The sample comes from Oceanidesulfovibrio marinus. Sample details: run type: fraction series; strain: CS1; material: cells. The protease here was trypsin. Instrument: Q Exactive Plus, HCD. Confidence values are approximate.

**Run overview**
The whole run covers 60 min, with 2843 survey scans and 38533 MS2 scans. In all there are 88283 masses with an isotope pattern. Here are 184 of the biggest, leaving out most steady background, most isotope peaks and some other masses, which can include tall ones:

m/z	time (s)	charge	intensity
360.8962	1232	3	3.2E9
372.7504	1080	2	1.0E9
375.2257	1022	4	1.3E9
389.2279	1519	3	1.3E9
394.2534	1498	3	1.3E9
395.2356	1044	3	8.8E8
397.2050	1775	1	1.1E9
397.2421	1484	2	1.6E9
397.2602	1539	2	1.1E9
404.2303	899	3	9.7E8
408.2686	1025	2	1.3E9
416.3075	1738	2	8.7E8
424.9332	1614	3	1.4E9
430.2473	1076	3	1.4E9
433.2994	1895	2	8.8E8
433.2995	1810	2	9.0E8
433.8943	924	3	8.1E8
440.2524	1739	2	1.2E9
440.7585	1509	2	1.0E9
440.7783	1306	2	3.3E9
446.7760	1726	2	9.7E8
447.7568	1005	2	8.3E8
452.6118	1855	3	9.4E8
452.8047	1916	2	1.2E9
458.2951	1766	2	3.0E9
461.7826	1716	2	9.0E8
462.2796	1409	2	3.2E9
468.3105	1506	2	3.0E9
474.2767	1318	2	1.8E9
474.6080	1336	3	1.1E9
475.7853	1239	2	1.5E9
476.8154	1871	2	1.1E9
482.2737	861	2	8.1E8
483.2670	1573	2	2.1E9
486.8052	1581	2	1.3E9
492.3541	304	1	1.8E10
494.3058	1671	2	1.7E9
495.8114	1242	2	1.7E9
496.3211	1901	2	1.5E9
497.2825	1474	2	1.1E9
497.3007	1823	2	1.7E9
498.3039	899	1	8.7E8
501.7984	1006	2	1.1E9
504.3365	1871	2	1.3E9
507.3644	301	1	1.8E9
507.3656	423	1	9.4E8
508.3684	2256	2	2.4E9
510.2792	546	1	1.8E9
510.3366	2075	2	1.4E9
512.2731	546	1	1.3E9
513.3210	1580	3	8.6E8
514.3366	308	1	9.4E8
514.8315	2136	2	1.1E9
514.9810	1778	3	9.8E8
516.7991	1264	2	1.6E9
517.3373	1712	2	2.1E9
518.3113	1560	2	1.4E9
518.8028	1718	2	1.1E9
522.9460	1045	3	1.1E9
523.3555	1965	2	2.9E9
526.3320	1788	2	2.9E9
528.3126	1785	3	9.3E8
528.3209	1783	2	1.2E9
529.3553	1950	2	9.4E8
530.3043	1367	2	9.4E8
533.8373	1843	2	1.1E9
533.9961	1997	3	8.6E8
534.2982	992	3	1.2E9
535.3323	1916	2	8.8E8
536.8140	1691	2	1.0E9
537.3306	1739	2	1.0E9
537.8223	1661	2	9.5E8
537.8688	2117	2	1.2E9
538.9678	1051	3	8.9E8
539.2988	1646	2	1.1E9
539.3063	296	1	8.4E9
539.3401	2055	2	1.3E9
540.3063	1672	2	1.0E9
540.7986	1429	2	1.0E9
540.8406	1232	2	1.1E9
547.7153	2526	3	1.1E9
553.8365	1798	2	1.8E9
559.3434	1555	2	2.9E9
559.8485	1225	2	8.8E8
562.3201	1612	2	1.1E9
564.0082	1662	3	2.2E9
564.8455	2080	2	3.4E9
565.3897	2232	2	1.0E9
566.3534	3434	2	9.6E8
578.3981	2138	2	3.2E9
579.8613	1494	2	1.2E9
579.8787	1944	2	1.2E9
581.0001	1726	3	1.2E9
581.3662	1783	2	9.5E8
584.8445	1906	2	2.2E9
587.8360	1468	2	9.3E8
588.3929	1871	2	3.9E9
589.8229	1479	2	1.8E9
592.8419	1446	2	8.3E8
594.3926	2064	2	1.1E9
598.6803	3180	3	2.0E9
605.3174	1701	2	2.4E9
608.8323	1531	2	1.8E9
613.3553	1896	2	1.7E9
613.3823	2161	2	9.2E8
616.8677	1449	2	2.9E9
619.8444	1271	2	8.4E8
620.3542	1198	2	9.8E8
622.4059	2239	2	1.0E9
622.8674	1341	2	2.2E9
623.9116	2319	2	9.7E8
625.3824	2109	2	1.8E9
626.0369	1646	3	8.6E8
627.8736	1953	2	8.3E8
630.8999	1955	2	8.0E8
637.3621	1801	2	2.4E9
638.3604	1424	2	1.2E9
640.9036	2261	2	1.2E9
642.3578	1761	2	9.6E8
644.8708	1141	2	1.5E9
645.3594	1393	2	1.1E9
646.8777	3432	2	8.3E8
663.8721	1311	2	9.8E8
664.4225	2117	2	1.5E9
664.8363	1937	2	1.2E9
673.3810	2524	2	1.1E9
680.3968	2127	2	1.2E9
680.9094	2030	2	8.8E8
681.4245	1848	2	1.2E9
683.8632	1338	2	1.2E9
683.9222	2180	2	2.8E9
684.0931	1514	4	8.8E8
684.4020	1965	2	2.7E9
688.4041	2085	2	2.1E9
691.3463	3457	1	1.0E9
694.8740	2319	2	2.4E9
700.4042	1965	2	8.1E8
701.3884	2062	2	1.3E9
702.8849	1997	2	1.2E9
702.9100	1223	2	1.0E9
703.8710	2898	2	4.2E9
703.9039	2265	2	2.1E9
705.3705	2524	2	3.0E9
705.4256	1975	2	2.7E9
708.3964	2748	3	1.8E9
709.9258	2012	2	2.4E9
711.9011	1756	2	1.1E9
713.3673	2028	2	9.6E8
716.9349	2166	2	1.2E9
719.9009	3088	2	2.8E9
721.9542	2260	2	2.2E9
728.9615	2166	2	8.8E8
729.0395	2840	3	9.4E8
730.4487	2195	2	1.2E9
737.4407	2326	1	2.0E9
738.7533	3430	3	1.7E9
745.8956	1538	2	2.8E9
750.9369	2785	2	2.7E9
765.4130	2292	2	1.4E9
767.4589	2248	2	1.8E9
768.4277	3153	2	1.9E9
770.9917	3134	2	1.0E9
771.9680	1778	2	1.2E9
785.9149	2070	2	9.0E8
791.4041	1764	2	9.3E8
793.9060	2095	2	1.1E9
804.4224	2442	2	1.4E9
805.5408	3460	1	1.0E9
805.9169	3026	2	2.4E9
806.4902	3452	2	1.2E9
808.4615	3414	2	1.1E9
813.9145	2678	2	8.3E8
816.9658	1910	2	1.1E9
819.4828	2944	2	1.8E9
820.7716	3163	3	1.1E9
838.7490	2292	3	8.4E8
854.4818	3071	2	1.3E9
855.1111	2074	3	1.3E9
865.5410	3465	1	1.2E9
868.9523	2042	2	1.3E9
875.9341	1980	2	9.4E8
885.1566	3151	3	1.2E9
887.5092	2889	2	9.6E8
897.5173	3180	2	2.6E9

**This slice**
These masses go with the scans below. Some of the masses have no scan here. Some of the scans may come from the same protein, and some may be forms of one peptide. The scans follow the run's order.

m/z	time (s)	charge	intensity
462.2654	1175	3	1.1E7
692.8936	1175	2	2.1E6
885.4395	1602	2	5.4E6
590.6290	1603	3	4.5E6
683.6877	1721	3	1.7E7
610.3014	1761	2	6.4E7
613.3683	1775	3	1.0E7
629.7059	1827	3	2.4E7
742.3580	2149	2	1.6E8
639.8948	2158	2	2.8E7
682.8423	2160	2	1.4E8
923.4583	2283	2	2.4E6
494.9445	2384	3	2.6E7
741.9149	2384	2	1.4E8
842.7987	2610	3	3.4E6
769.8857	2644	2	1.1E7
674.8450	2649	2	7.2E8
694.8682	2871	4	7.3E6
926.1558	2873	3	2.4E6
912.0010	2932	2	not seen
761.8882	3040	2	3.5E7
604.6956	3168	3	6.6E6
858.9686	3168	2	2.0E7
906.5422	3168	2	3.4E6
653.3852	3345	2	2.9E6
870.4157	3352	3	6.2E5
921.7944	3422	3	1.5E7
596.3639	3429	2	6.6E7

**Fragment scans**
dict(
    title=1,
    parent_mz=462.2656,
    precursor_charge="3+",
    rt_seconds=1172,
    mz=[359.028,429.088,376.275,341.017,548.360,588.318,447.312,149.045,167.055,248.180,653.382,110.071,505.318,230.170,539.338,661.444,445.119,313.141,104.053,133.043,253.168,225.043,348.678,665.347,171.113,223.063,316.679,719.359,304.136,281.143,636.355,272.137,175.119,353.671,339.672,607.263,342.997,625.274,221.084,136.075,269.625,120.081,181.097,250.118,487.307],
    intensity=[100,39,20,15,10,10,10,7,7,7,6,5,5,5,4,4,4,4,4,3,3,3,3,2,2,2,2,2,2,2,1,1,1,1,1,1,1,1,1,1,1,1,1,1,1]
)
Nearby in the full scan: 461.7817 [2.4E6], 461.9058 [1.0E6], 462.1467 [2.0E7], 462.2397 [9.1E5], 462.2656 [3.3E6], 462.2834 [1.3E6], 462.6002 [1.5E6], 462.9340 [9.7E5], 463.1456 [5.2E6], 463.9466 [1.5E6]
Proposed peptide: M[Oxidation]PGVHSVLTAK[TMT6plex] (fairly high, 85%); or MP[Oxidation]GVHSVLTAK[TMT6plex] (very low, 15%)
The doubt is over which residue is modified.
Protein: 2Fe-2S iron-sulfur cluster binding domain-containing protein (E8L03_11880, A0ABX6NH41)
Fragment matches (first sequence): y1 376.275 | y2 447.312 | y3 548.360 | y4 661.444 | b5++ 269.625 | b6 625.274 | b6++ 313.141 | b2-CH4SO 181.097 | b6-H2O 607.263 | b6-H2O++ 304.136 | b7-H2O++ 353.671 | immonium M 104.053 | immonium H 110.071 | intact tag 230.170

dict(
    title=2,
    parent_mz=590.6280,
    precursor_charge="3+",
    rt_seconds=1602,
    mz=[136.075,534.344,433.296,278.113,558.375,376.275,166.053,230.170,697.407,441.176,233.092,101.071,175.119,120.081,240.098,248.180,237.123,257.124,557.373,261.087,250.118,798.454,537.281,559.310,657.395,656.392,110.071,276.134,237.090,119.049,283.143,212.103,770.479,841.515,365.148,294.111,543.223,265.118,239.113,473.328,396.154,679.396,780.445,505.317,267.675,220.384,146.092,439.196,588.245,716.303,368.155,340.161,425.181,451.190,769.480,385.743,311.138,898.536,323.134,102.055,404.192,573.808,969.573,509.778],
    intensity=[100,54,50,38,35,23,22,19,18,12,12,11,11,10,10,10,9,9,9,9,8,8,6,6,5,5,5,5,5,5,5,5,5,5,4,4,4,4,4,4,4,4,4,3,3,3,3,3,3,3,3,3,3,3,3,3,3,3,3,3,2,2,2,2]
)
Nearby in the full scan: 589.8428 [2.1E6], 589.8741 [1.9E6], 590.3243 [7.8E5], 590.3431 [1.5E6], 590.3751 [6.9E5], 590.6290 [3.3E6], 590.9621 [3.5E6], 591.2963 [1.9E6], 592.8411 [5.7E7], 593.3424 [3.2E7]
Proposed peptide: YNYFQQQTYTGK[TMT6plex] (high, 99%)
Protein: 2Fe-2S iron-sulfur cluster binding domain-containing protein (E8L03_11880, A0ABX6NH41)
Fragment matches: y1 376.275 | y2 433.296 | y3 534.344 | y3++ 267.675 | y4 697.407 | y5 798.454 | b2 278.113 | b3 441.176 | b4 588.245 | b5 716.303 | y4-H2O 679.396 | y5-H2O 780.445 | b2-NH3 261.087 | a2 250.118 | int(TY-CO) 237.123 | int(QQ) 257.124 | int(TY) 265.118 | int(FQ) 276.134 | int(YF-CO) 283.143 | int(YF) 311.138 | int(FQQ) 404.192 | int(NYF) 425.181 | int(YFQ) 439.196 | immonium Q 101.071 | immonium F 120.081 | immonium Y 136.075 | intact tag 230.170

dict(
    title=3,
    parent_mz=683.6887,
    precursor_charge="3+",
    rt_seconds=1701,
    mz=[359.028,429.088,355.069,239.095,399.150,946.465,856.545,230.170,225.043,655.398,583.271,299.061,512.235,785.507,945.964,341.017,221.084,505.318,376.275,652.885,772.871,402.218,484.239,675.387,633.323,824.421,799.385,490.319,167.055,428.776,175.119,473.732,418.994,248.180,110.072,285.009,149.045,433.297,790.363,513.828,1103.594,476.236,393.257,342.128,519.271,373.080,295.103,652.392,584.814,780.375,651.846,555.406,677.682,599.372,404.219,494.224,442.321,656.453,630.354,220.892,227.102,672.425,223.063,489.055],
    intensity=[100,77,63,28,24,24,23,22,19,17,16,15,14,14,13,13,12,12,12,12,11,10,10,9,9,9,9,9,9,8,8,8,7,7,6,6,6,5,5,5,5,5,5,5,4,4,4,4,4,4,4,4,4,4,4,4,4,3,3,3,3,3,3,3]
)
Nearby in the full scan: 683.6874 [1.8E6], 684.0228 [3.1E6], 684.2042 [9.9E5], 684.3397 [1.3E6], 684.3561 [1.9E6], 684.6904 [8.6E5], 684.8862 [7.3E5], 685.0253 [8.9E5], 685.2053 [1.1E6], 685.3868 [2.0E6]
Proposed peptide: [TMT6plex]-GDGW[Oxidation]ERPILC[Carbamidomethyl]DEK[TMT6plex] (low, 40%)
Protein: 2Fe-2S iron-sulfur cluster binding domain-containing protein (E8L03_11880, A0ABX6NH41), if the peptide is right
Fragment matches: y1 376.275 | y2 505.318 | y4 780.375 | y7 1103.594 | y8++ 630.354 | y11++ 824.421 | b2 402.218 | b5 790.363 | b6 946.465 | b6++ 473.732 | b11++ 772.871 | p-H2O+++ 677.682 | intact tag 230.170

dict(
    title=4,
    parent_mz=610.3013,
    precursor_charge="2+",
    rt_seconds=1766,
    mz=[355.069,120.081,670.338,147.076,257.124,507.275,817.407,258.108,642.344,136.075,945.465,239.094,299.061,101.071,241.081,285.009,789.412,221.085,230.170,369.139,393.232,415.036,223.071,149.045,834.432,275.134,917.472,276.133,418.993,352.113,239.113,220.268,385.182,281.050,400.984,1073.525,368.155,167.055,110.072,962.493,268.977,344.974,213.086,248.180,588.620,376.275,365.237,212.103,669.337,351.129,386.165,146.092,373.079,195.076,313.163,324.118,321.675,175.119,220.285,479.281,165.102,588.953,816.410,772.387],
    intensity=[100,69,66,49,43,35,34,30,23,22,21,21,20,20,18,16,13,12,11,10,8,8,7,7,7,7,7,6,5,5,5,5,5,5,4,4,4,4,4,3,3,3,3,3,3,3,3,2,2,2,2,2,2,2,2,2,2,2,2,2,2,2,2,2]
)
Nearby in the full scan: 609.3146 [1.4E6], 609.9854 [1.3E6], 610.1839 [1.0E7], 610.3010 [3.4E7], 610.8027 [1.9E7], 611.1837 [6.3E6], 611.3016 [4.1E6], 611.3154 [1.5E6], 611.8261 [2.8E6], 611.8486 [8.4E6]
Proposed peptide: [TMT6plex]-YNYFQQQ (high, 99%)
Protein: 2Fe-2S iron-sulfur cluster binding domain-containing protein (E8L03_11880, A0ABX6NH41)
Fragment matches: y1 147.076 | y2 275.134 | b1 393.232 | b2 507.275 | b3 670.338 | b4 817.407 | b5 945.465 | b6 1073.525 | y2-H2O 257.124 | y2-NH3 258.108 | y3-H2O 385.182 | y3-NH3 386.165 | a1 365.237 | a2 479.281 | a3 642.344 | a4 789.412 | a5 917.472 | int(FQ) 276.133 | immonium Q 101.071 | immonium F 120.081 | immonium Y 136.075 | intact tag 230.170

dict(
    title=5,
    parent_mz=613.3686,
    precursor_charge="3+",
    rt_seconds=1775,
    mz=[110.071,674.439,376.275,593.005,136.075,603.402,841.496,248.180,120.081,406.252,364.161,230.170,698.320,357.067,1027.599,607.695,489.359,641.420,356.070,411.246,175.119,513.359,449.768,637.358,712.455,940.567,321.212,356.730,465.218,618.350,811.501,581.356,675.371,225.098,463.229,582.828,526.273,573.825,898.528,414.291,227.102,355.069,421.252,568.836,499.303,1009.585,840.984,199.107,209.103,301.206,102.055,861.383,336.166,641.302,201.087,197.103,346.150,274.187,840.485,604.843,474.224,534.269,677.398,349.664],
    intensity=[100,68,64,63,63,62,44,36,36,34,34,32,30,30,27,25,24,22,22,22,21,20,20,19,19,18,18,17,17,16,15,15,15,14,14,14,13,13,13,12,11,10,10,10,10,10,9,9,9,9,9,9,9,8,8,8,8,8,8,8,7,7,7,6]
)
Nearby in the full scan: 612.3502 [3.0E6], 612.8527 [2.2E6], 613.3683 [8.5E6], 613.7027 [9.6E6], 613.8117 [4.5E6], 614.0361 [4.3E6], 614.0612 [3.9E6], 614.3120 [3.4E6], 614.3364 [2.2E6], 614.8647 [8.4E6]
Proposed peptide: [TMT6plex]-ALVQAEVSHANIK[TMT6plex] (high, 99%)
Protein: 2Fe-2S iron-sulfur cluster binding domain-containing protein (E8L03_11880, A0ABX6NH41)
Fragment matches: y1 376.275 | y2 489.359 | y3 603.402 | y4 674.439 | y5 811.501 | y5++ 406.252 | y6 898.528 | y6++ 449.768 | y7++ 499.303 | b1 301.206 | b2 414.291 | b3 513.359 | b4 641.420 | b5 712.455 | b6 841.496 | b7 940.567 | b8 1027.599 | b9++ 582.828 | b10++ 618.350 | b11++ 675.371 | b8-H2O 1009.585 | b9-H2O++ 573.825 | p-NH3+++ 607.695 | int(SH-CO) 197.103 | int(AE) 201.087 | int(HA) 209.103 | int(SH) 225.098 | immonium E 102.055 | immonium H 110.071 | intact tag 230.170

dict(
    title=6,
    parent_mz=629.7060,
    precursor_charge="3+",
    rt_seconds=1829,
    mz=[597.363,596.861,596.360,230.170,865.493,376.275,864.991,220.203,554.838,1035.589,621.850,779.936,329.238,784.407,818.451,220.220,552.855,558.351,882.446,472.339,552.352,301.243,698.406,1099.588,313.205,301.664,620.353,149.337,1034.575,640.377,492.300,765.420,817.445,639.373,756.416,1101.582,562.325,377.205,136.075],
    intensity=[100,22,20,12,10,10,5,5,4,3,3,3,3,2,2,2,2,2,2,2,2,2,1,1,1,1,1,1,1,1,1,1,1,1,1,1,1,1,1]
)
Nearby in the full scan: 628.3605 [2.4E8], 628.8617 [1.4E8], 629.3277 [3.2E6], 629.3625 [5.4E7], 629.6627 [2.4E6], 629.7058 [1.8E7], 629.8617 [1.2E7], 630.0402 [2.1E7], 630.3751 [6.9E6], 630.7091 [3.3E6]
Proposed peptide: [TMT6plex]-VYYEC[Carbamidomethyl]PIK[TMT6plex]K[TMT6plex] (medium, 80%)
Protein: 2Fe-2S iron-sulfur cluster binding domain-containing protein (E8L03_11880, A0ABX6NH41), if the peptide is right
Fragment matches: y1 376.275 | y4++ 472.339 | y5++ 552.352 | y7++ 698.406 | y8++ 779.936 | b1 329.238 | b2 492.300 | b4 784.407 | b8++ 756.416 | a1 301.243 | immonium Y 136.075 | intact tag 230.170 | y5++ 13C 552.855

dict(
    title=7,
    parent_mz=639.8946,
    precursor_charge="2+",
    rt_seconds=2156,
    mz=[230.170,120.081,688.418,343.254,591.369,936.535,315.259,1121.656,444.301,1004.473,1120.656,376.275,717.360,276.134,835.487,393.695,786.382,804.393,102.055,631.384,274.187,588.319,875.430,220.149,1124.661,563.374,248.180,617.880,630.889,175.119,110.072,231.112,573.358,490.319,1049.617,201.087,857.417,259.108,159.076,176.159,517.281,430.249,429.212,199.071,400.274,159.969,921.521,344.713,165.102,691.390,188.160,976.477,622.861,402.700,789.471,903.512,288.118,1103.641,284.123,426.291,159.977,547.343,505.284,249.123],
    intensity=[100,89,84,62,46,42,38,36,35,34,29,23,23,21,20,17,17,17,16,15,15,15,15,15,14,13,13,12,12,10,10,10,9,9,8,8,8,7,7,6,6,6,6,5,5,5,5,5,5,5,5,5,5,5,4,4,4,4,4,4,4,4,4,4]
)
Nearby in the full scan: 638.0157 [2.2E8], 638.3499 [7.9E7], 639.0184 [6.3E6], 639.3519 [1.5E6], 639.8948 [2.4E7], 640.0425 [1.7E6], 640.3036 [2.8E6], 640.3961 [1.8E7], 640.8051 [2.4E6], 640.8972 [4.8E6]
Proposed peptide: [TMT6plex]-ITFPTNK[TMT6plex] (high, 98%)
Protein: 2Fe-2S iron-sulfur cluster binding domain-containing protein (E8L03_11880, A0ABX6NH41)
Fragment matches: y1 376.275 | y2 490.319 | y4++ 344.713 | y5 835.487 | y6 936.535 | b1 343.254 | b2 444.301 | b3 591.369 | b4 688.418 | b5 789.471 | b6 903.512 | b2-H2O 426.291 | b3-H2O 573.358 | a1 315.259 | a3 563.374 | p-H2O++ 630.889 | p-NH3++ 631.384 | int(TF-H2O) 231.112 | int(TF) 249.123 | immonium F 120.081 | intact tag 230.170

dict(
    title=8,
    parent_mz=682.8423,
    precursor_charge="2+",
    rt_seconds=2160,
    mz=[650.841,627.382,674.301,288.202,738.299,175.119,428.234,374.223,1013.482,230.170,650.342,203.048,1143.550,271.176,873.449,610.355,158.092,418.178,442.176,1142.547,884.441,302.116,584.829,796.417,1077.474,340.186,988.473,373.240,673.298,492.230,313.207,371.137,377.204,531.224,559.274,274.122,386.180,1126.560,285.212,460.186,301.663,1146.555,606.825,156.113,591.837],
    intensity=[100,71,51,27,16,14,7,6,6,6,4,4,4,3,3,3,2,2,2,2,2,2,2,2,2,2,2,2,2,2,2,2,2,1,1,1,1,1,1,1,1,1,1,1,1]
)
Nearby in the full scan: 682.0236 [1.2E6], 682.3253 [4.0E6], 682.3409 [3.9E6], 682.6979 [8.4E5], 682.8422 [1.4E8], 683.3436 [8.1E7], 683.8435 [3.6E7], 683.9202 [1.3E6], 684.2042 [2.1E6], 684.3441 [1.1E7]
Proposed peptide: [TMT6plex]-M[Oxidation]DMDPLELR (high, 99%)
Protein: 2Fe-2S iron-sulfur cluster binding domain-containing protein (E8L03_11880, A0ABX6NH41)
Fragment matches: y1 175.119 | y2 288.202 | y5 627.382 | y7 873.449 | y8 988.473 | b1 377.204 | b2 492.230 | b4 738.299 | b7 1077.474 | y1-NH3 158.092 | y2-NH3 271.176 | y5-NH3 610.355 | b2-CH4SO 428.234 | b3-CH4SO 559.274 | b4-CH4SO 674.301 | b6-CH4SO 884.441 | b7-CH4SO 1013.482 | b8-CH4SO 1126.560 | p-CH4SO++ 650.841 | int(PLE) 340.186 | intact tag 230.170

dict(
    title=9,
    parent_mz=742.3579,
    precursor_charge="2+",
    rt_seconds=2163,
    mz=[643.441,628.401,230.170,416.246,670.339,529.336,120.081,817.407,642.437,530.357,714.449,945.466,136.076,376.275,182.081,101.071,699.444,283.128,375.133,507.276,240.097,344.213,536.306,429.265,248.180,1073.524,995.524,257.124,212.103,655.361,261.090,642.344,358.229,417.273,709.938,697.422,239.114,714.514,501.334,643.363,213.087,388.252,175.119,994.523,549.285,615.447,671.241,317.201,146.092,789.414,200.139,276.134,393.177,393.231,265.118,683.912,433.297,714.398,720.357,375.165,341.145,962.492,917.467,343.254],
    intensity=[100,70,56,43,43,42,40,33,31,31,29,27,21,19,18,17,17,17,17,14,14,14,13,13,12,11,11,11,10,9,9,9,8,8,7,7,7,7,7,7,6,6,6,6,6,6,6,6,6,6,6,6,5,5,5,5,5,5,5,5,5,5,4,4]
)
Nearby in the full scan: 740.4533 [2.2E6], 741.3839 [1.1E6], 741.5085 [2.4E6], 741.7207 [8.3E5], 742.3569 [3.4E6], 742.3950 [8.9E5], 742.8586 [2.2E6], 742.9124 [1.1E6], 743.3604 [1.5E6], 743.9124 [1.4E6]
Relative to scan 4, this peptide measures about 264.11 Da heavier. Recurring here: that scan's b1, b2, b3, b4, b5 and b6.
Proposed peptide: [TMT6plex]-YNYFQQQTY (high, 99%)
Protein: 2Fe-2S iron-sulfur cluster binding domain-containing protein (E8L03_11880, A0ABX6NH41)
Fragment matches: y1 182.081 | y2 283.128 | b1 393.231 | b2 507.276 | b3 670.339 | b4 817.407 | b5 945.466 | b6 1073.524 | y2-H2O 265.118 | y3-H2O 393.177 | a3 642.344 | a4 789.414 | a5 917.467 | immonium Q 101.071 | immonium F 120.081 | immonium Y 136.076 | intact tag 230.170

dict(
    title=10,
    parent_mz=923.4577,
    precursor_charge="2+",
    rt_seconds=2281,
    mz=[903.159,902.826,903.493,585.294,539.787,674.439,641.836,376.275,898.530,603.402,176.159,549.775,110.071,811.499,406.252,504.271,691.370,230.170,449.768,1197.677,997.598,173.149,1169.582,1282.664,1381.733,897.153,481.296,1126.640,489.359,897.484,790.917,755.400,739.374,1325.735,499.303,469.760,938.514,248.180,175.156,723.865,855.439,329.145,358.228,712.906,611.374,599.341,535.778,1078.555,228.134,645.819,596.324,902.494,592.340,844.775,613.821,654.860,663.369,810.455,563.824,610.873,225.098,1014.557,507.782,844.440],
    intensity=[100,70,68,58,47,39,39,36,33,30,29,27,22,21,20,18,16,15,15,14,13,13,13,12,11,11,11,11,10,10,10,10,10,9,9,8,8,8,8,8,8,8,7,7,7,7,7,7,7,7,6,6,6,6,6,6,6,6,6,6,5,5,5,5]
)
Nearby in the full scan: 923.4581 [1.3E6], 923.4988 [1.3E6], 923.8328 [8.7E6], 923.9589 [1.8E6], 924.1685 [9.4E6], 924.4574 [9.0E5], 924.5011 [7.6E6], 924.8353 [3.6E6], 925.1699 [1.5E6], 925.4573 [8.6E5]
Proposed peptide: [TMT6plex]-QPHM[Oxidation]PIEPDVGFAY (very low, 35%)
Protein: 2Fe-2S iron-sulfur cluster binding domain-containing protein (E8L03_11880, A0ABX6NH41), if the peptide is right
Fragment matches: b1 358.228 | b3 592.340 | b4 739.374 | b7 1078.555 | b9++ 645.819 | b11++ 723.865 | b7-CH4SO 1014.557 | immonium H 110.071 | intact tag 230.170

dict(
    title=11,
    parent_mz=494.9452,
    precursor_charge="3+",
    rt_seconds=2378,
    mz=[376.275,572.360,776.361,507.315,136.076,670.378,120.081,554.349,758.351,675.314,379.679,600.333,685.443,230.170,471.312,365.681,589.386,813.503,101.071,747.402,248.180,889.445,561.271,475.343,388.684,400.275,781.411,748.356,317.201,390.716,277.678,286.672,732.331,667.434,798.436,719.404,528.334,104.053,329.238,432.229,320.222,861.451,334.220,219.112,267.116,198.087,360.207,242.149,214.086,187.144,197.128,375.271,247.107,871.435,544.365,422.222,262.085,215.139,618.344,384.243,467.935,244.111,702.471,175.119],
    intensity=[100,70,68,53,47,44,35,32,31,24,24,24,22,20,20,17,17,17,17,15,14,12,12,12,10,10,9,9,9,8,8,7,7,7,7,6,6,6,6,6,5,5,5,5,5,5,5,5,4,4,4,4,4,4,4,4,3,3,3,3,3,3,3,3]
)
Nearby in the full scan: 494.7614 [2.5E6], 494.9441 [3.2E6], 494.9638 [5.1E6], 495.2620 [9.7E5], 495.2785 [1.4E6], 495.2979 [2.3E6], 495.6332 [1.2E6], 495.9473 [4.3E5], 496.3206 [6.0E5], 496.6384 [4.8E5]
Proposed peptide: [TMT6plex]-SPWFM[Oxidation]NVK[TMT6plex] (high, 99%)
Protein: 2Fe-2S iron-sulfur cluster binding domain-containing protein (E8L03_11880, A0ABX6NH41)
Fragment matches: y1 376.275 | y2 475.343 | y3 589.386 | b1 317.201 | b3 600.333 | b4 747.402 | y3-NH3 572.360 | a4 719.404 | immonium M 104.053 | immonium F 120.081 | intact tag 230.170

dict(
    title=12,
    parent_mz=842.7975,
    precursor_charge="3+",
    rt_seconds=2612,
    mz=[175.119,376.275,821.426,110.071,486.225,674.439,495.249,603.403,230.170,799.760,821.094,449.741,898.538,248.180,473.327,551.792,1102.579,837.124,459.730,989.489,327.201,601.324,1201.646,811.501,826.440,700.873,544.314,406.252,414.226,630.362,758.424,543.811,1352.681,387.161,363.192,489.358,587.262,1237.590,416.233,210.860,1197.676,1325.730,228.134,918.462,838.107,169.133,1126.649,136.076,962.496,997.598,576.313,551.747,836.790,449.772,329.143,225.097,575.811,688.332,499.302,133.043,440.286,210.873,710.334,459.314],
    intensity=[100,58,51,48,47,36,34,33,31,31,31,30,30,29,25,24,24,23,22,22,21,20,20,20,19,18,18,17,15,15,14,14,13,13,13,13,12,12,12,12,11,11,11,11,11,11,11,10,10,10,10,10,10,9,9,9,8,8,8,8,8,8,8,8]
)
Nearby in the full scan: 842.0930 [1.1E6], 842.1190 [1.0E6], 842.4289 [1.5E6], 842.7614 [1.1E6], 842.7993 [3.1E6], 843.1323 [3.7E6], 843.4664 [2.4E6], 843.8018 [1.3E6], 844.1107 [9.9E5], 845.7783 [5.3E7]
Against scan 5, the neutral mass is about 688.29 Da heavier. The peaks in common include that scan's y2, y3, y4, y5, y5++, y6, y6++ and y7++. Moved by the same mass, divided by the ion's charge: scan 5's b1 to 989.489 (b7 here), b2 to 1102.579 (b8 here), b3 to 1201.646 (b9 here), b10++ to 962.496 (b16++ here).
Proposed peptide: [TMT6plex]-ADTLQC[Carbamidomethyl]ALVQAEVSHANIK[TMT6plex] (high, 99%)
Protein: 2Fe-2S iron-sulfur cluster binding domain-containing protein (E8L03_11880, A0ABX6NH41)
Fragment matches: y1 376.275 | y2 489.358 | y3 603.403 | y4 674.439 | y5 811.501 | y5++ 406.252 | y6 898.538 | y6++ 449.772 | y7 997.598 | y7++ 499.302 | y8 1126.649 | y9 1197.676 | y10 1325.730 | b2 416.233 | b4 630.362 | b5 758.424 | b6 918.462 | b7 989.489 | b8 1102.579 | b9 1201.646 | b16++ 962.496 | p-H2O+++ 836.790 | p-NH3+++ 837.124 | int(QAE) 329.143 | immonium H 110.071 | immonium C(cam) 133.043 | intact tag 230.170

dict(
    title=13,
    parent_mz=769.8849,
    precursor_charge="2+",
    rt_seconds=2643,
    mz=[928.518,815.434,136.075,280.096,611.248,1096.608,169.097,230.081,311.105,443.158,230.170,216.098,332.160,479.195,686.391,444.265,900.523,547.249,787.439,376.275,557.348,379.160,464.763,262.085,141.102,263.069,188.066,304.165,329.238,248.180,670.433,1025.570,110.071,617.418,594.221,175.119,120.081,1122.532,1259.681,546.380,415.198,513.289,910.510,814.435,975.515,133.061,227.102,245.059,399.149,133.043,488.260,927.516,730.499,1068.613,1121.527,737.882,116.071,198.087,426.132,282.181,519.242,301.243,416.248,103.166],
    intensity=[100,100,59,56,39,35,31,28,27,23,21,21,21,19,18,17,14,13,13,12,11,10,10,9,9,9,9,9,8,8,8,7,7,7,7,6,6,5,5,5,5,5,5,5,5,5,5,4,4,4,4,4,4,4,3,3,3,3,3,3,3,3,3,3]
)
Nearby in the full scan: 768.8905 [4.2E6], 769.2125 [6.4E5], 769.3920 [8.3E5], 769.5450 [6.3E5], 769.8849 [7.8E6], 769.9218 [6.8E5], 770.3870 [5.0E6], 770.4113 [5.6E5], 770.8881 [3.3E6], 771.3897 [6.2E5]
Proposed peptide: [TMT6plex]-VDLEELPAYM[Oxidation]N (high, 99%)
Protein: 2Fe-2S iron-sulfur cluster binding domain-containing protein (E8L03_11880, A0ABX6NH41)
Fragment matches: y1 133.061 | y2 280.096 | y3 443.158 | y5 611.248 | b1 329.238 | b2 444.265 | b3 557.348 | b4 686.391 | b5 815.434 | b6 928.518 | b7 1025.570 | b8 1096.608 | b9 1259.681 | y2-CH4SO 216.098 | y2-H2O 262.085 | y2-NH3 263.069 | y3-CH4SO 379.160 | y3-NH3 426.132 | y5-CH4SO 547.249 | y5-NH3 594.221 | b6-H2O 910.510 | a1 301.243 | a5 787.439 | a6 900.523 | a8 1068.613 | p-CH4SO++ 737.882 | int(PA-CO) 141.102 | int(PA) 169.097 | int(LPA) 282.181 | int(YM[Oxidation]) 311.105 | int(PAY) 332.160 | int(PAYM[Oxidation]) 479.195 | immonium Y 136.075 | intact tag 230.170

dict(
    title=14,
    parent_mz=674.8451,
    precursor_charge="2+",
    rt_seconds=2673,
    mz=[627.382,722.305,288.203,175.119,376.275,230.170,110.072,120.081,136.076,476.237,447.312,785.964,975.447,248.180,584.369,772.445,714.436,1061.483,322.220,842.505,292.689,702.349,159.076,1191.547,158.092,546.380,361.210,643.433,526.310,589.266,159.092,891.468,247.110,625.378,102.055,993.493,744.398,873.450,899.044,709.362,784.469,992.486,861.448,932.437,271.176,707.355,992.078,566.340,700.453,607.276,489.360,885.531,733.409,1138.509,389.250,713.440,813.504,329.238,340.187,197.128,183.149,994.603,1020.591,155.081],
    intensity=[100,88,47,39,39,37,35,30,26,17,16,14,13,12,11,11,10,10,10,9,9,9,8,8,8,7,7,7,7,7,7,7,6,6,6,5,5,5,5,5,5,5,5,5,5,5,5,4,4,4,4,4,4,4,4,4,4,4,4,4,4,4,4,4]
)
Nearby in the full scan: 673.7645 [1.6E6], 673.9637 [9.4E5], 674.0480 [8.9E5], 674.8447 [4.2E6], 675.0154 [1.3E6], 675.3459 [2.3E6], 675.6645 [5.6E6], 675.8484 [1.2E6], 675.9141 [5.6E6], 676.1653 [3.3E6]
Relative to scan 8, this peptide measures about 15.99 Da lighter. Recurring here: scan 8's y1, y2, y5 and y7. Moved by the same mass: that scan's b1 to 361.210, b2 to 476.237, b4 to 722.305, b7 to 1061.483.
Proposed peptide: [TMT6plex]-MDMDPLELR (high, 99%)
Protein: 2Fe-2S iron-sulfur cluster binding domain-containing protein (E8L03_11880, A0ABX6NH41)
Fragment matches: y1 175.119 | y2 288.203 | y5 627.382 | y7 873.450 | b1 361.210 | b2 476.237 | b3 607.276 | b4 722.305 | b6 932.437 | b7 1061.483 | y1-NH3 158.092 | y2-NH3 271.176 | b3-H2O 589.266 | int(PLE) 340.187 | immonium E 102.055 | intact tag 230.170

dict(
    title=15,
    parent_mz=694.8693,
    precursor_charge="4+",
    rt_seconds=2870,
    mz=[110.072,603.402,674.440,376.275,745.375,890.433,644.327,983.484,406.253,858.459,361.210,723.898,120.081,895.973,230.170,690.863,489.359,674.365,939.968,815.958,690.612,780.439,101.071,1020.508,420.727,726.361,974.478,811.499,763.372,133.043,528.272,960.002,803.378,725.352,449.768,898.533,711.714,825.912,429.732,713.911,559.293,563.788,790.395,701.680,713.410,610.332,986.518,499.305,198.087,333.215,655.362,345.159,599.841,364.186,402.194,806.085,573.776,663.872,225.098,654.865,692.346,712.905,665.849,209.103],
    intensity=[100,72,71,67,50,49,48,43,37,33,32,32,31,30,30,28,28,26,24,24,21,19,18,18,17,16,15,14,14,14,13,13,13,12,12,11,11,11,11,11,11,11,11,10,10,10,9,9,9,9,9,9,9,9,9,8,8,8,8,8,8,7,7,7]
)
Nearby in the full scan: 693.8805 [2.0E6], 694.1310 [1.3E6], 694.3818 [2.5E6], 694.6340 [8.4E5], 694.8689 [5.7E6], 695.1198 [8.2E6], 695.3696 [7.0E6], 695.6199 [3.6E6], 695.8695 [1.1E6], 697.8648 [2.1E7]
Against scan 12, the neutral mass is about 250.08 Da heavier. Recurring here: that scan's y2, y3, y4, y5, y5++, y6, y6++ and y7++.
Proposed peptide: [TMT6plex]-MPADTLQC[Carbamidomethyl]ALVQAEVSHANIK[TMT6plex] plus a sodium ion in place of a proton (+21.982 Da), site not determined (fairly high, 90%)
Protein: 2Fe-2S iron-sulfur cluster binding domain-containing protein (E8L03_11880, A0ABX6NH41)
Fragment matches: y1 376.275 | y2 489.359 | y3 603.402 | y4 674.440 | y5 811.499 | y5++ 406.253 | y6 898.533 | y6++ 449.768 | y7++ 499.305 | y9++ 610.332 | y10++ 674.365 | y11++ 723.898 | y12++ 780.439 | y13++ 815.958 | y14++ 895.973 | y15++ 960.002 | y17+++ 711.714 | y20+++ 806.085 | b1 361.210 | b4 644.327 | b5 745.375 | b6 858.459 | b7 986.518 | y10-NH3++ 665.849 | a1 333.215 | p-NH3++++ 690.612 | int(HA) 209.103 | int(SH) 225.098 | int(C[Carbamidomethyl]AL) 345.159 | immonium Q 101.071 | immonium H 110.072 | immonium C(cam) 133.043 | intact tag 230.170 | p-NH3++++ 13C 690.863

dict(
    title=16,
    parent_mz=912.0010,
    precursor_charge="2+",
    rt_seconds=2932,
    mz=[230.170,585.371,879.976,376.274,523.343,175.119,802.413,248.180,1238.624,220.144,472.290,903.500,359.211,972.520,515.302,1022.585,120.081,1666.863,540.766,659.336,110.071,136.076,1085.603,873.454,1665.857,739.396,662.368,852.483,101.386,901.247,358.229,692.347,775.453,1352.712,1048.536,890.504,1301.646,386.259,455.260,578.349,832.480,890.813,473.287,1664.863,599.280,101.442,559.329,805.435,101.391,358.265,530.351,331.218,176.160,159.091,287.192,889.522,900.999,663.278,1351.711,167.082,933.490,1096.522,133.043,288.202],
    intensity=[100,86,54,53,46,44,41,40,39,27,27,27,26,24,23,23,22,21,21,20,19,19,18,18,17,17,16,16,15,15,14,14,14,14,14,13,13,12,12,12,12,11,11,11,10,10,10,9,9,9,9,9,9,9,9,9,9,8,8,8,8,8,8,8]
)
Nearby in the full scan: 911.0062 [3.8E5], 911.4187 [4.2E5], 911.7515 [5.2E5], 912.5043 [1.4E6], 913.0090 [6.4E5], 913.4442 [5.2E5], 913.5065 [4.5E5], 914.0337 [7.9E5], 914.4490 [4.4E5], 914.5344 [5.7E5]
Proposed peptide: [TMT6plex]-GVQ[Deamidated]FIGAGYDIPSIR (high, 99%)
Protein: 2Fe-2S iron-sulfur cluster binding domain-containing protein (E8L03_11880, A0ABX6NH41)
Fragment matches: y1 175.119 | y2 288.202 | y4 472.290 | y5 585.371 | y10 1048.536 | b1 287.192 | b2 386.259 | b3 515.302 | b4 662.368 | b5 775.453 | b6 832.480 | b10 1238.624 | b11 1351.711 | y4-NH3 455.260 | a2 358.265 | immonium F 120.081 | immonium Y 136.076 | intact tag 230.170

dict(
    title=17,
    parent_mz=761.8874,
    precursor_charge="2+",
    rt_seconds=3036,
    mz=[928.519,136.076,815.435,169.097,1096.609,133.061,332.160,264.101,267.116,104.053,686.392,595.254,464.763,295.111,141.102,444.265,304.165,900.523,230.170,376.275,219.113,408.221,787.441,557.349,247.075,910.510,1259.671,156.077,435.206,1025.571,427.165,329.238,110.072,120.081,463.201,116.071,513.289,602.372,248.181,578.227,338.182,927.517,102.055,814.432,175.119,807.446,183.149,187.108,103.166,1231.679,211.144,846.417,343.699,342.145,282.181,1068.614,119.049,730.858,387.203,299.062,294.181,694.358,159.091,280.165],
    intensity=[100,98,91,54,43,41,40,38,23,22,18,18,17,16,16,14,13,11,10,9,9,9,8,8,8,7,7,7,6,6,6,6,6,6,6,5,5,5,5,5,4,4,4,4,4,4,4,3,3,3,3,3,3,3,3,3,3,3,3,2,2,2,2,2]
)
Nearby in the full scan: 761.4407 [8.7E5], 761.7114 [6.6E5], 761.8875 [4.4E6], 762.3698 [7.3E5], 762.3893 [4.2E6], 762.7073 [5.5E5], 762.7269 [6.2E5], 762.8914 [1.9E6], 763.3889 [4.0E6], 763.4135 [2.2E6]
Against scan 13, this peptide measures about 16.00 Da lighter. Shared peaks include that scan's b3, b4, b5, b6, b7, b8, b9 and y1. Moved by the same mass: scan 13's y2 to 264.101, y3 to 427.165, y5 to 595.254.
Proposed peptide: [TMT6plex]-VDLEELPAYMN (high, 99%)
Protein: 2Fe-2S iron-sulfur cluster binding domain-containing protein (E8L03_11880, A0ABX6NH41)
Fragment matches: y1 133.061 | y2 264.101 | y3 427.165 | y5 595.254 | b1 329.238 | b2 444.265 | b3 557.349 | b4 686.392 | b5 815.435 | b6 928.519 | b7 1025.571 | b8 1096.609 | b9 1259.671 | y2-NH3 247.075 | y5-NH3 578.227 | b6-H2O 910.510 | a5 787.441 | a6 900.523 | a8 1068.614 | a9 1231.679 | int(PA-CO) 141.102 | int(PA) 169.097 | int(LP-CO) 183.149 | int(LP) 211.144 | int(YM-CO) 267.116 | int(LPA) 282.181 | int(YM) 295.111 | int(PAY) 332.160 | int(PAYM) 463.201 | immonium E 102.055 | immonium M 104.053 | immonium Y 136.076 | intact tag 230.170

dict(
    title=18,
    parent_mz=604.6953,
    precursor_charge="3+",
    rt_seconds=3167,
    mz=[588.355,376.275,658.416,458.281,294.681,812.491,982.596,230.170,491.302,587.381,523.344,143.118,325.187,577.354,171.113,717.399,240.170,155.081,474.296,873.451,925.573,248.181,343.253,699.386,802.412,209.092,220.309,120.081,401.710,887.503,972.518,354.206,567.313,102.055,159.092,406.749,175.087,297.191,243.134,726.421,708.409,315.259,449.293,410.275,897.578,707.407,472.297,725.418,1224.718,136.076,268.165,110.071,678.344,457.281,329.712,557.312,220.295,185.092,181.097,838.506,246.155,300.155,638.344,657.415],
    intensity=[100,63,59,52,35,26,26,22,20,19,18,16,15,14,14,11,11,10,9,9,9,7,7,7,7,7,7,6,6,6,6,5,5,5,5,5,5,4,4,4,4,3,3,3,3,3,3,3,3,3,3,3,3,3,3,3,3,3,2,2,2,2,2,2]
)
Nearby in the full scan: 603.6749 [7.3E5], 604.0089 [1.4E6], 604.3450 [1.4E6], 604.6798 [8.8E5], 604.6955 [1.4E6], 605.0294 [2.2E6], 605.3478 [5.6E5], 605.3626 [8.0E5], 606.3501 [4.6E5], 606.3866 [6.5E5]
Proposed peptide: [TMT6plex]-LMIAPGIGLEPDK[TMT6plex] (high, 99%)
Protein: 2Fe-2S iron-sulfur cluster binding domain-containing protein (E8L03_11880, A0ABX6NH41)
Fragment matches: y1 376.275 | y2 491.302 | y2++ 246.155 | y3 588.355 | y3++ 294.681 | y4 717.399 | y6 887.503 | b1 343.253 | b2 474.296 | b3 587.381 | b4 658.416 | b6 812.491 | b7 925.573 | b8 982.596 | b10 1224.718 | y4-H2O 699.386 | a1 315.259 | a7 897.578 | int(GI-CO) 143.118 | int(PG) 155.081 | int(GI) 171.113 | int(LE) 243.134 | int(PGI) 268.165 | int(GLE) 300.155 | int(PGIG) 325.187 | int(PGIGLE) 567.313 | immonium E 102.055 | intact tag 230.170

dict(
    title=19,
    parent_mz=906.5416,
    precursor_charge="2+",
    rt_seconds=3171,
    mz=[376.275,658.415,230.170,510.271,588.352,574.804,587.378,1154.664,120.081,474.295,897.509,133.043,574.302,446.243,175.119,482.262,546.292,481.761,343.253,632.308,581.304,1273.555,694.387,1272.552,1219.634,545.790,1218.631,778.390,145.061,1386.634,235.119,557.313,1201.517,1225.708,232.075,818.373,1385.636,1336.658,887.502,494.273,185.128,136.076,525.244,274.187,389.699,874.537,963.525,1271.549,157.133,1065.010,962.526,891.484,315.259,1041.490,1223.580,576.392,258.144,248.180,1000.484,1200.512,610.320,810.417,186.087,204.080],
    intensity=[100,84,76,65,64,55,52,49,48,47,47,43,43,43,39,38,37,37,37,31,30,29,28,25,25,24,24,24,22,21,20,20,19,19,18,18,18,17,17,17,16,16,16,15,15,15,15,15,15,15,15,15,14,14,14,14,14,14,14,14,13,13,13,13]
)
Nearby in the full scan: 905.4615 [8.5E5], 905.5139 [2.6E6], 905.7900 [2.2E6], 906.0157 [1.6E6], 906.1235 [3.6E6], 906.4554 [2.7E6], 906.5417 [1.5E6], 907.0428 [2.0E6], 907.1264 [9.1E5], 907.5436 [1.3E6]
The same neutral mass as scan 18, at another charge and at about the same time. Shared peaks include scan 18's b1, b2, b3, b4, y1, y3 and y6.
Proposed peptide: [TMT6plex]-LMIAPGIGLEPDK[TMT6plex] (high, 99%)
Protein: 2Fe-2S iron-sulfur cluster binding domain-containing protein (E8L03_11880, A0ABX6NH41)
Fragment matches: y1 376.275 | y3 588.352 | y6 887.502 | y9 1154.664 | y10 1225.708 | b1 343.253 | b2 474.295 | b3 587.378 | b4 658.415 | a1 315.259 | intact tag 230.170

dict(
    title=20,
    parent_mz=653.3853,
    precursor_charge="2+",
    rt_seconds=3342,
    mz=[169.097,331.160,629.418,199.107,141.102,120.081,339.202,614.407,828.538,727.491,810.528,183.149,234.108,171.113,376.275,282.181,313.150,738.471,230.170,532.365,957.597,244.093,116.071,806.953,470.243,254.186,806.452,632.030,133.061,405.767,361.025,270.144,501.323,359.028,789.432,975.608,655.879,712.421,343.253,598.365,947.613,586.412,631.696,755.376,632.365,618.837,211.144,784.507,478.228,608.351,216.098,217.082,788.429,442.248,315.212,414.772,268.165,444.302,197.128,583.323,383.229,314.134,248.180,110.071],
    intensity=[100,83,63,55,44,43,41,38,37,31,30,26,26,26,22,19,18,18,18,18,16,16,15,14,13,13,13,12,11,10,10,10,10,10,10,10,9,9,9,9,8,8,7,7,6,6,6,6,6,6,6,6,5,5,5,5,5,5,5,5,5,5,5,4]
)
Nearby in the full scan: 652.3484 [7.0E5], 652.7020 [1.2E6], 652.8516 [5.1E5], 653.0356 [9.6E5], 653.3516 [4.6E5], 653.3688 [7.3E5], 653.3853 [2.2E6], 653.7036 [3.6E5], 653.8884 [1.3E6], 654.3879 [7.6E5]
Proposed peptide: [TMT6plex]-ITGLITFPTN (high, 99%)
Protein: 2Fe-2S iron-sulfur cluster binding domain-containing protein (E8L03_11880, A0ABX6NH41)
Fragment matches: y1 133.061 | y2 234.108 | y3 331.160 | y4 478.228 | b1 343.253 | b2 444.302 | b3 501.323 | b4 614.407 | b5 727.491 | b6 828.538 | b7 975.608 | y2-H2O 216.098 | y2-NH3 217.082 | y3-H2O 313.150 | y3-NH3 314.134 | b6-H2O 810.528 | b7-H2O 957.597 | a4 586.412 | a7 947.613 | immonium F 120.081 | intact tag 230.170

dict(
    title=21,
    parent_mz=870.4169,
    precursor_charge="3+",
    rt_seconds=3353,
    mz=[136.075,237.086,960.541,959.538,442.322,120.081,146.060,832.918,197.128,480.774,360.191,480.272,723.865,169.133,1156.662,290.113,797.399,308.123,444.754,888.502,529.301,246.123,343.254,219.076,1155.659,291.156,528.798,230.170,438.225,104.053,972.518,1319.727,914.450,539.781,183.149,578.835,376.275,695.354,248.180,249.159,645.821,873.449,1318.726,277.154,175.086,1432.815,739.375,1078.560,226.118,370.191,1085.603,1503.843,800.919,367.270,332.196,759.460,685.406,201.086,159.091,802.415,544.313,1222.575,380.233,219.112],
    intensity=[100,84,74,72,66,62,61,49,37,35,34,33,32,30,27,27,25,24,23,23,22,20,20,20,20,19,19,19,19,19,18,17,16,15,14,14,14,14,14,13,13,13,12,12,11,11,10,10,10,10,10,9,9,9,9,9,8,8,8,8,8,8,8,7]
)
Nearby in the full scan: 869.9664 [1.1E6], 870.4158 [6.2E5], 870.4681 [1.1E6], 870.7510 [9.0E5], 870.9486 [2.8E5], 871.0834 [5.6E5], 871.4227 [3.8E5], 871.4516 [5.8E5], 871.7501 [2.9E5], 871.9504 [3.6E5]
Proposed peptide: [TMT6plex]-QPHM[Oxidation]PIEPDVGFAYFAEDGML (medium, 65%)
Protein: 2Fe-2S iron-sulfur cluster binding domain-containing protein (E8L03_11880, A0ABX6NH41), if the peptide is right
Fragment matches: b4 739.375 | b4++ 370.191 | b7 1078.560 | b7++ 539.781 | b9++ 645.821 | b10++ 695.354 | b11++ 723.865 | b12++ 797.399 | b13++ 832.918 | b14++ 914.450 | immonium M 104.053 | immonium F 120.081 | immonium Y 136.075 | intact tag 230.170

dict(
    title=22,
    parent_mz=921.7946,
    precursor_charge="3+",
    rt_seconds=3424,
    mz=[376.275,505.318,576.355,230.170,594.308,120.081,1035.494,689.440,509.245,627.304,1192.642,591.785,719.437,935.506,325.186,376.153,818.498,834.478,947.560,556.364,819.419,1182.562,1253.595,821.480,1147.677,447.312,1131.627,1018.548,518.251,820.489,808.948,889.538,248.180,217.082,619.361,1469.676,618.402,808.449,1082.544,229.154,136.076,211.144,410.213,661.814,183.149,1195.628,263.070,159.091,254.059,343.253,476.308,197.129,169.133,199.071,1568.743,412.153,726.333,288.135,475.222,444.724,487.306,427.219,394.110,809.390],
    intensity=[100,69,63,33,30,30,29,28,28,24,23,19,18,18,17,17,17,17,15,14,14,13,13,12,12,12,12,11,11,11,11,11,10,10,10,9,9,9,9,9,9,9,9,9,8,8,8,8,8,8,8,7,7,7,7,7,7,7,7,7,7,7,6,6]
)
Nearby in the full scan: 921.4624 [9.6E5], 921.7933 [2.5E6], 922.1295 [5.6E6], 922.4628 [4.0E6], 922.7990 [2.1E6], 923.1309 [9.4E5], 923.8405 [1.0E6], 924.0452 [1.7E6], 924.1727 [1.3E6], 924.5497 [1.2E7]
Proposed peptide: [TMT6plex]-GYGSPQSEFASEVLM[Oxidation]DMLAEK[TMT6plex] (high, 99%)
Protein: 2Fe-2S iron-sulfur cluster binding domain-containing protein (E8L03_11880, A0ABX6NH41)
Fragment matches: y1 376.275 | y2 505.318 | y3 576.355 | y4 689.440 | y6 935.506 | y7 1082.544 | y8 1195.628 | b4 594.308 | b6 819.419 | b8 1035.494 | b9 1182.562 | b10 1253.595 | b12 1469.676 | b13 1568.743 | y2-H2O 487.306 | y7-CH4SO 1018.548 | y8-CH4SO 1131.627 | int(SE-H2O) 199.071 | int(SE) 217.082 | int(M[Oxidation]D) 263.070 | int(LM[Oxidation]D) 376.153 | int(M[Oxidation]DM) 394.110 | int(VLM[Oxidation]D) 475.222 | immonium F 120.081 | immonium Y 136.076 | intact tag 230.170

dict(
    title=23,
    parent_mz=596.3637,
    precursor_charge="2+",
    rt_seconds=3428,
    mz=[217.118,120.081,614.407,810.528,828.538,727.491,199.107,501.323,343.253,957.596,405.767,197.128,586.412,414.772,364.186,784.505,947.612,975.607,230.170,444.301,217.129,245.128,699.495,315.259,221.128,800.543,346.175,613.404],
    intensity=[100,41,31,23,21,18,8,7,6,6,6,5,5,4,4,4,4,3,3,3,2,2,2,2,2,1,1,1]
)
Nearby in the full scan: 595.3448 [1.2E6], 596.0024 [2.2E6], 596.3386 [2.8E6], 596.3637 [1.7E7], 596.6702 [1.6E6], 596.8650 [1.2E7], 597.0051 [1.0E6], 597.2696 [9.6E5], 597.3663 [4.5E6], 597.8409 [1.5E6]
Against scan 20, the neutral mass is about 114.04 Da lighter. Shared peaks include scan 20's b1, b2, b3, b4, b5, b6 and b7. Shifted by that mass: that scan's y3 to 217.118 (y2 here), y4 to 364.186 (y3 here).
Proposed peptide: [TMT6plex]-ITGLITFPT (high, 99%)
Protein: 2Fe-2S iron-sulfur cluster binding domain-containing protein (E8L03_11880, A0ABX6NH41)
Fragment matches: y2 217.118 | y3 364.186 | b1 343.253 | b2 444.301 | b3 501.323 | b4 614.407 | b5 727.491 | b6 828.538 | b7 975.607 | y2-H2O 199.107 | y3-H2O 346.175 | b6-H2O 810.528 | b7-H2O 957.596 | a1 315.259 | a4 586.412 | a5 699.495 | a6 800.543 | a7 947.612 | int(FP) 245.128 | immonium F 120.081 | intact tag 230.170

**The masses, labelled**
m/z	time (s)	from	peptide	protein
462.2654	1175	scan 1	M[Oxidation]PGVHSVLTAK[TMT6plex] (site uncertain)	2Fe-2S iron-sulfur cluster binding domain-containing protein (A0ABX6NH41)
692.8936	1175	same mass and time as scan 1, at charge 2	M[Oxidation]PGVHSVLTAK[TMT6plex] (site uncertain)	2Fe-2S iron-sulfur cluster binding domain-containing protein (A0ABX6NH41)
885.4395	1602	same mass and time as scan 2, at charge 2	YNYFQQQTYTGK[TMT6plex]	2Fe-2S iron-sulfur cluster binding domain-containing protein (A0ABX6NH41)
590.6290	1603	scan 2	YNYFQQQTYTGK[TMT6plex]	2Fe-2S iron-sulfur cluster binding domain-containing protein (A0ABX6NH41)
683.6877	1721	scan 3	[TMT6plex]-GDGW[Oxidation]ERPILC[Carbamidomethyl]DEK[TMT6plex] (only a guess)	2Fe-2S iron-sulfur cluster binding domain-containing protein (A0ABX6NH41), if the peptide is right
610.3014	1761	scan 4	[TMT6plex]-YNYFQQQ	2Fe-2S iron-sulfur cluster binding domain-containing protein (A0ABX6NH41)
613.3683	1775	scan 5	[TMT6plex]-ALVQAEVSHANIK[TMT6plex]	2Fe-2S iron-sulfur cluster binding domain-containing protein (A0ABX6NH41)
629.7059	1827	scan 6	[TMT6plex]-VYYEC[Carbamidomethyl]PIK[TMT6plex]K[TMT6plex] (uncertain)	2Fe-2S iron-sulfur cluster binding domain-containing protein (A0ABX6NH41), if the peptide is right
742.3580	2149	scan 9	[TMT6plex]-YNYFQQQTY	2Fe-2S iron-sulfur cluster binding domain-containing protein (A0ABX6NH41)
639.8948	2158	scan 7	[TMT6plex]-ITFPTNK[TMT6plex]	2Fe-2S iron-sulfur cluster binding domain-containing protein (A0ABX6NH41)
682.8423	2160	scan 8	[TMT6plex]-M[Oxidation]DMDPLELR	2Fe-2S iron-sulfur cluster binding domain-containing protein (A0ABX6NH41)
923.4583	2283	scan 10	[TMT6plex]-QPHM[Oxidation]PIEPDVGFAY (only a guess)	2Fe-2S iron-sulfur cluster binding domain-containing protein (A0ABX6NH41), if the peptide is right
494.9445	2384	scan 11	[TMT6plex]-SPWFM[Oxidation]NVK[TMT6plex]	2Fe-2S iron-sulfur cluster binding domain-containing protein (A0ABX6NH41)
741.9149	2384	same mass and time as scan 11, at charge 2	[TMT6plex]-SPWFM[Oxidation]NVK[TMT6plex]	2Fe-2S iron-sulfur cluster binding domain-containing protein (A0ABX6NH41)
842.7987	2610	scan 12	[TMT6plex]-ADTLQC[Carbamidomethyl]ALVQAEVSHANIK[TMT6plex]	2Fe-2S iron-sulfur cluster binding domain-containing protein (A0ABX6NH41)
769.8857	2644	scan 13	[TMT6plex]-VDLEELPAYM[Oxidation]N	2Fe-2S iron-sulfur cluster binding domain-containing protein (A0ABX6NH41)
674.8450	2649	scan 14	[TMT6plex]-MDMDPLELR	2Fe-2S iron-sulfur cluster binding domain-containing protein (A0ABX6NH41)
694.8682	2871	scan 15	[TMT6plex]-MPADTLQC[Carbamidomethyl]ALVQAEVSHANIK[TMT6plex] + a sodium ion in place of a proton (+21.982 Da) (site open)	2Fe-2S iron-sulfur cluster binding domain-containing protein (A0ABX6NH41)
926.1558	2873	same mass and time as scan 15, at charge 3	[TMT6plex]-MPADTLQC[Carbamidomethyl]ALVQAEVSHANIK[TMT6plex] with a sodium ion in place of a proton (+21.982 Da) (unlocalised)	2Fe-2S iron-sulfur cluster binding domain-containing protein (A0ABX6NH41)
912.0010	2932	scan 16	[TMT6plex]-GVQ[Deamidated]FIGAGYDIPSIR	2Fe-2S iron-sulfur cluster binding domain-containing protein (A0ABX6NH41)
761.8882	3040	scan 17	[TMT6plex]-VDLEELPAYMN	2Fe-2S iron-sulfur cluster binding domain-containing protein (A0ABX6NH41)
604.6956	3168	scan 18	[TMT6plex]-LMIAPGIGLEPDK[TMT6plex]	2Fe-2S iron-sulfur cluster binding domain-containing protein (A0ABX6NH41)
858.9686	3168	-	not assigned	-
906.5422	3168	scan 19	[TMT6plex]-LMIAPGIGLEPDK[TMT6plex]	2Fe-2S iron-sulfur cluster binding domain-containing protein (A0ABX6NH41)
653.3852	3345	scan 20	[TMT6plex]-ITGLITFPTN	2Fe-2S iron-sulfur cluster binding domain-containing protein (A0ABX6NH41)
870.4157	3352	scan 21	[TMT6plex]-QPHM[Oxidation]PIEPDVGFAYFAEDGML (uncertain)	2Fe-2S iron-sulfur cluster binding domain-containing protein (A0ABX6NH41), if the peptide is right
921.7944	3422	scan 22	[TMT6plex]-GYGSPQSEFASEVLM[Oxidation]DMLAEK[TMT6plex]	2Fe-2S iron-sulfur cluster binding domain-containing protein (A0ABX6NH41)
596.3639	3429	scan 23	[TMT6plex]-ITGLITFPT	2Fe-2S iron-sulfur cluster binding domain-containing protein (A0ABX6NH41)

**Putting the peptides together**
- Scans 1, 2, 4, 5, 7, 8, 9, 11, 12, 13, 14, 15, 16, 17, 18, 19, 20, 22 and 23: 16 peptides of 2Fe-2S iron-sulfur cluster binding domain-containing protein (E8L03_11880, A0ABX6NH41). These scans cover residues 203-223, 233-243, 251-261, 302-312, 397-409, 448-459, 461-468, 502-516 and 534-563 of its 907 residues. Scans 3, 6, 10 and 21 may belong here too.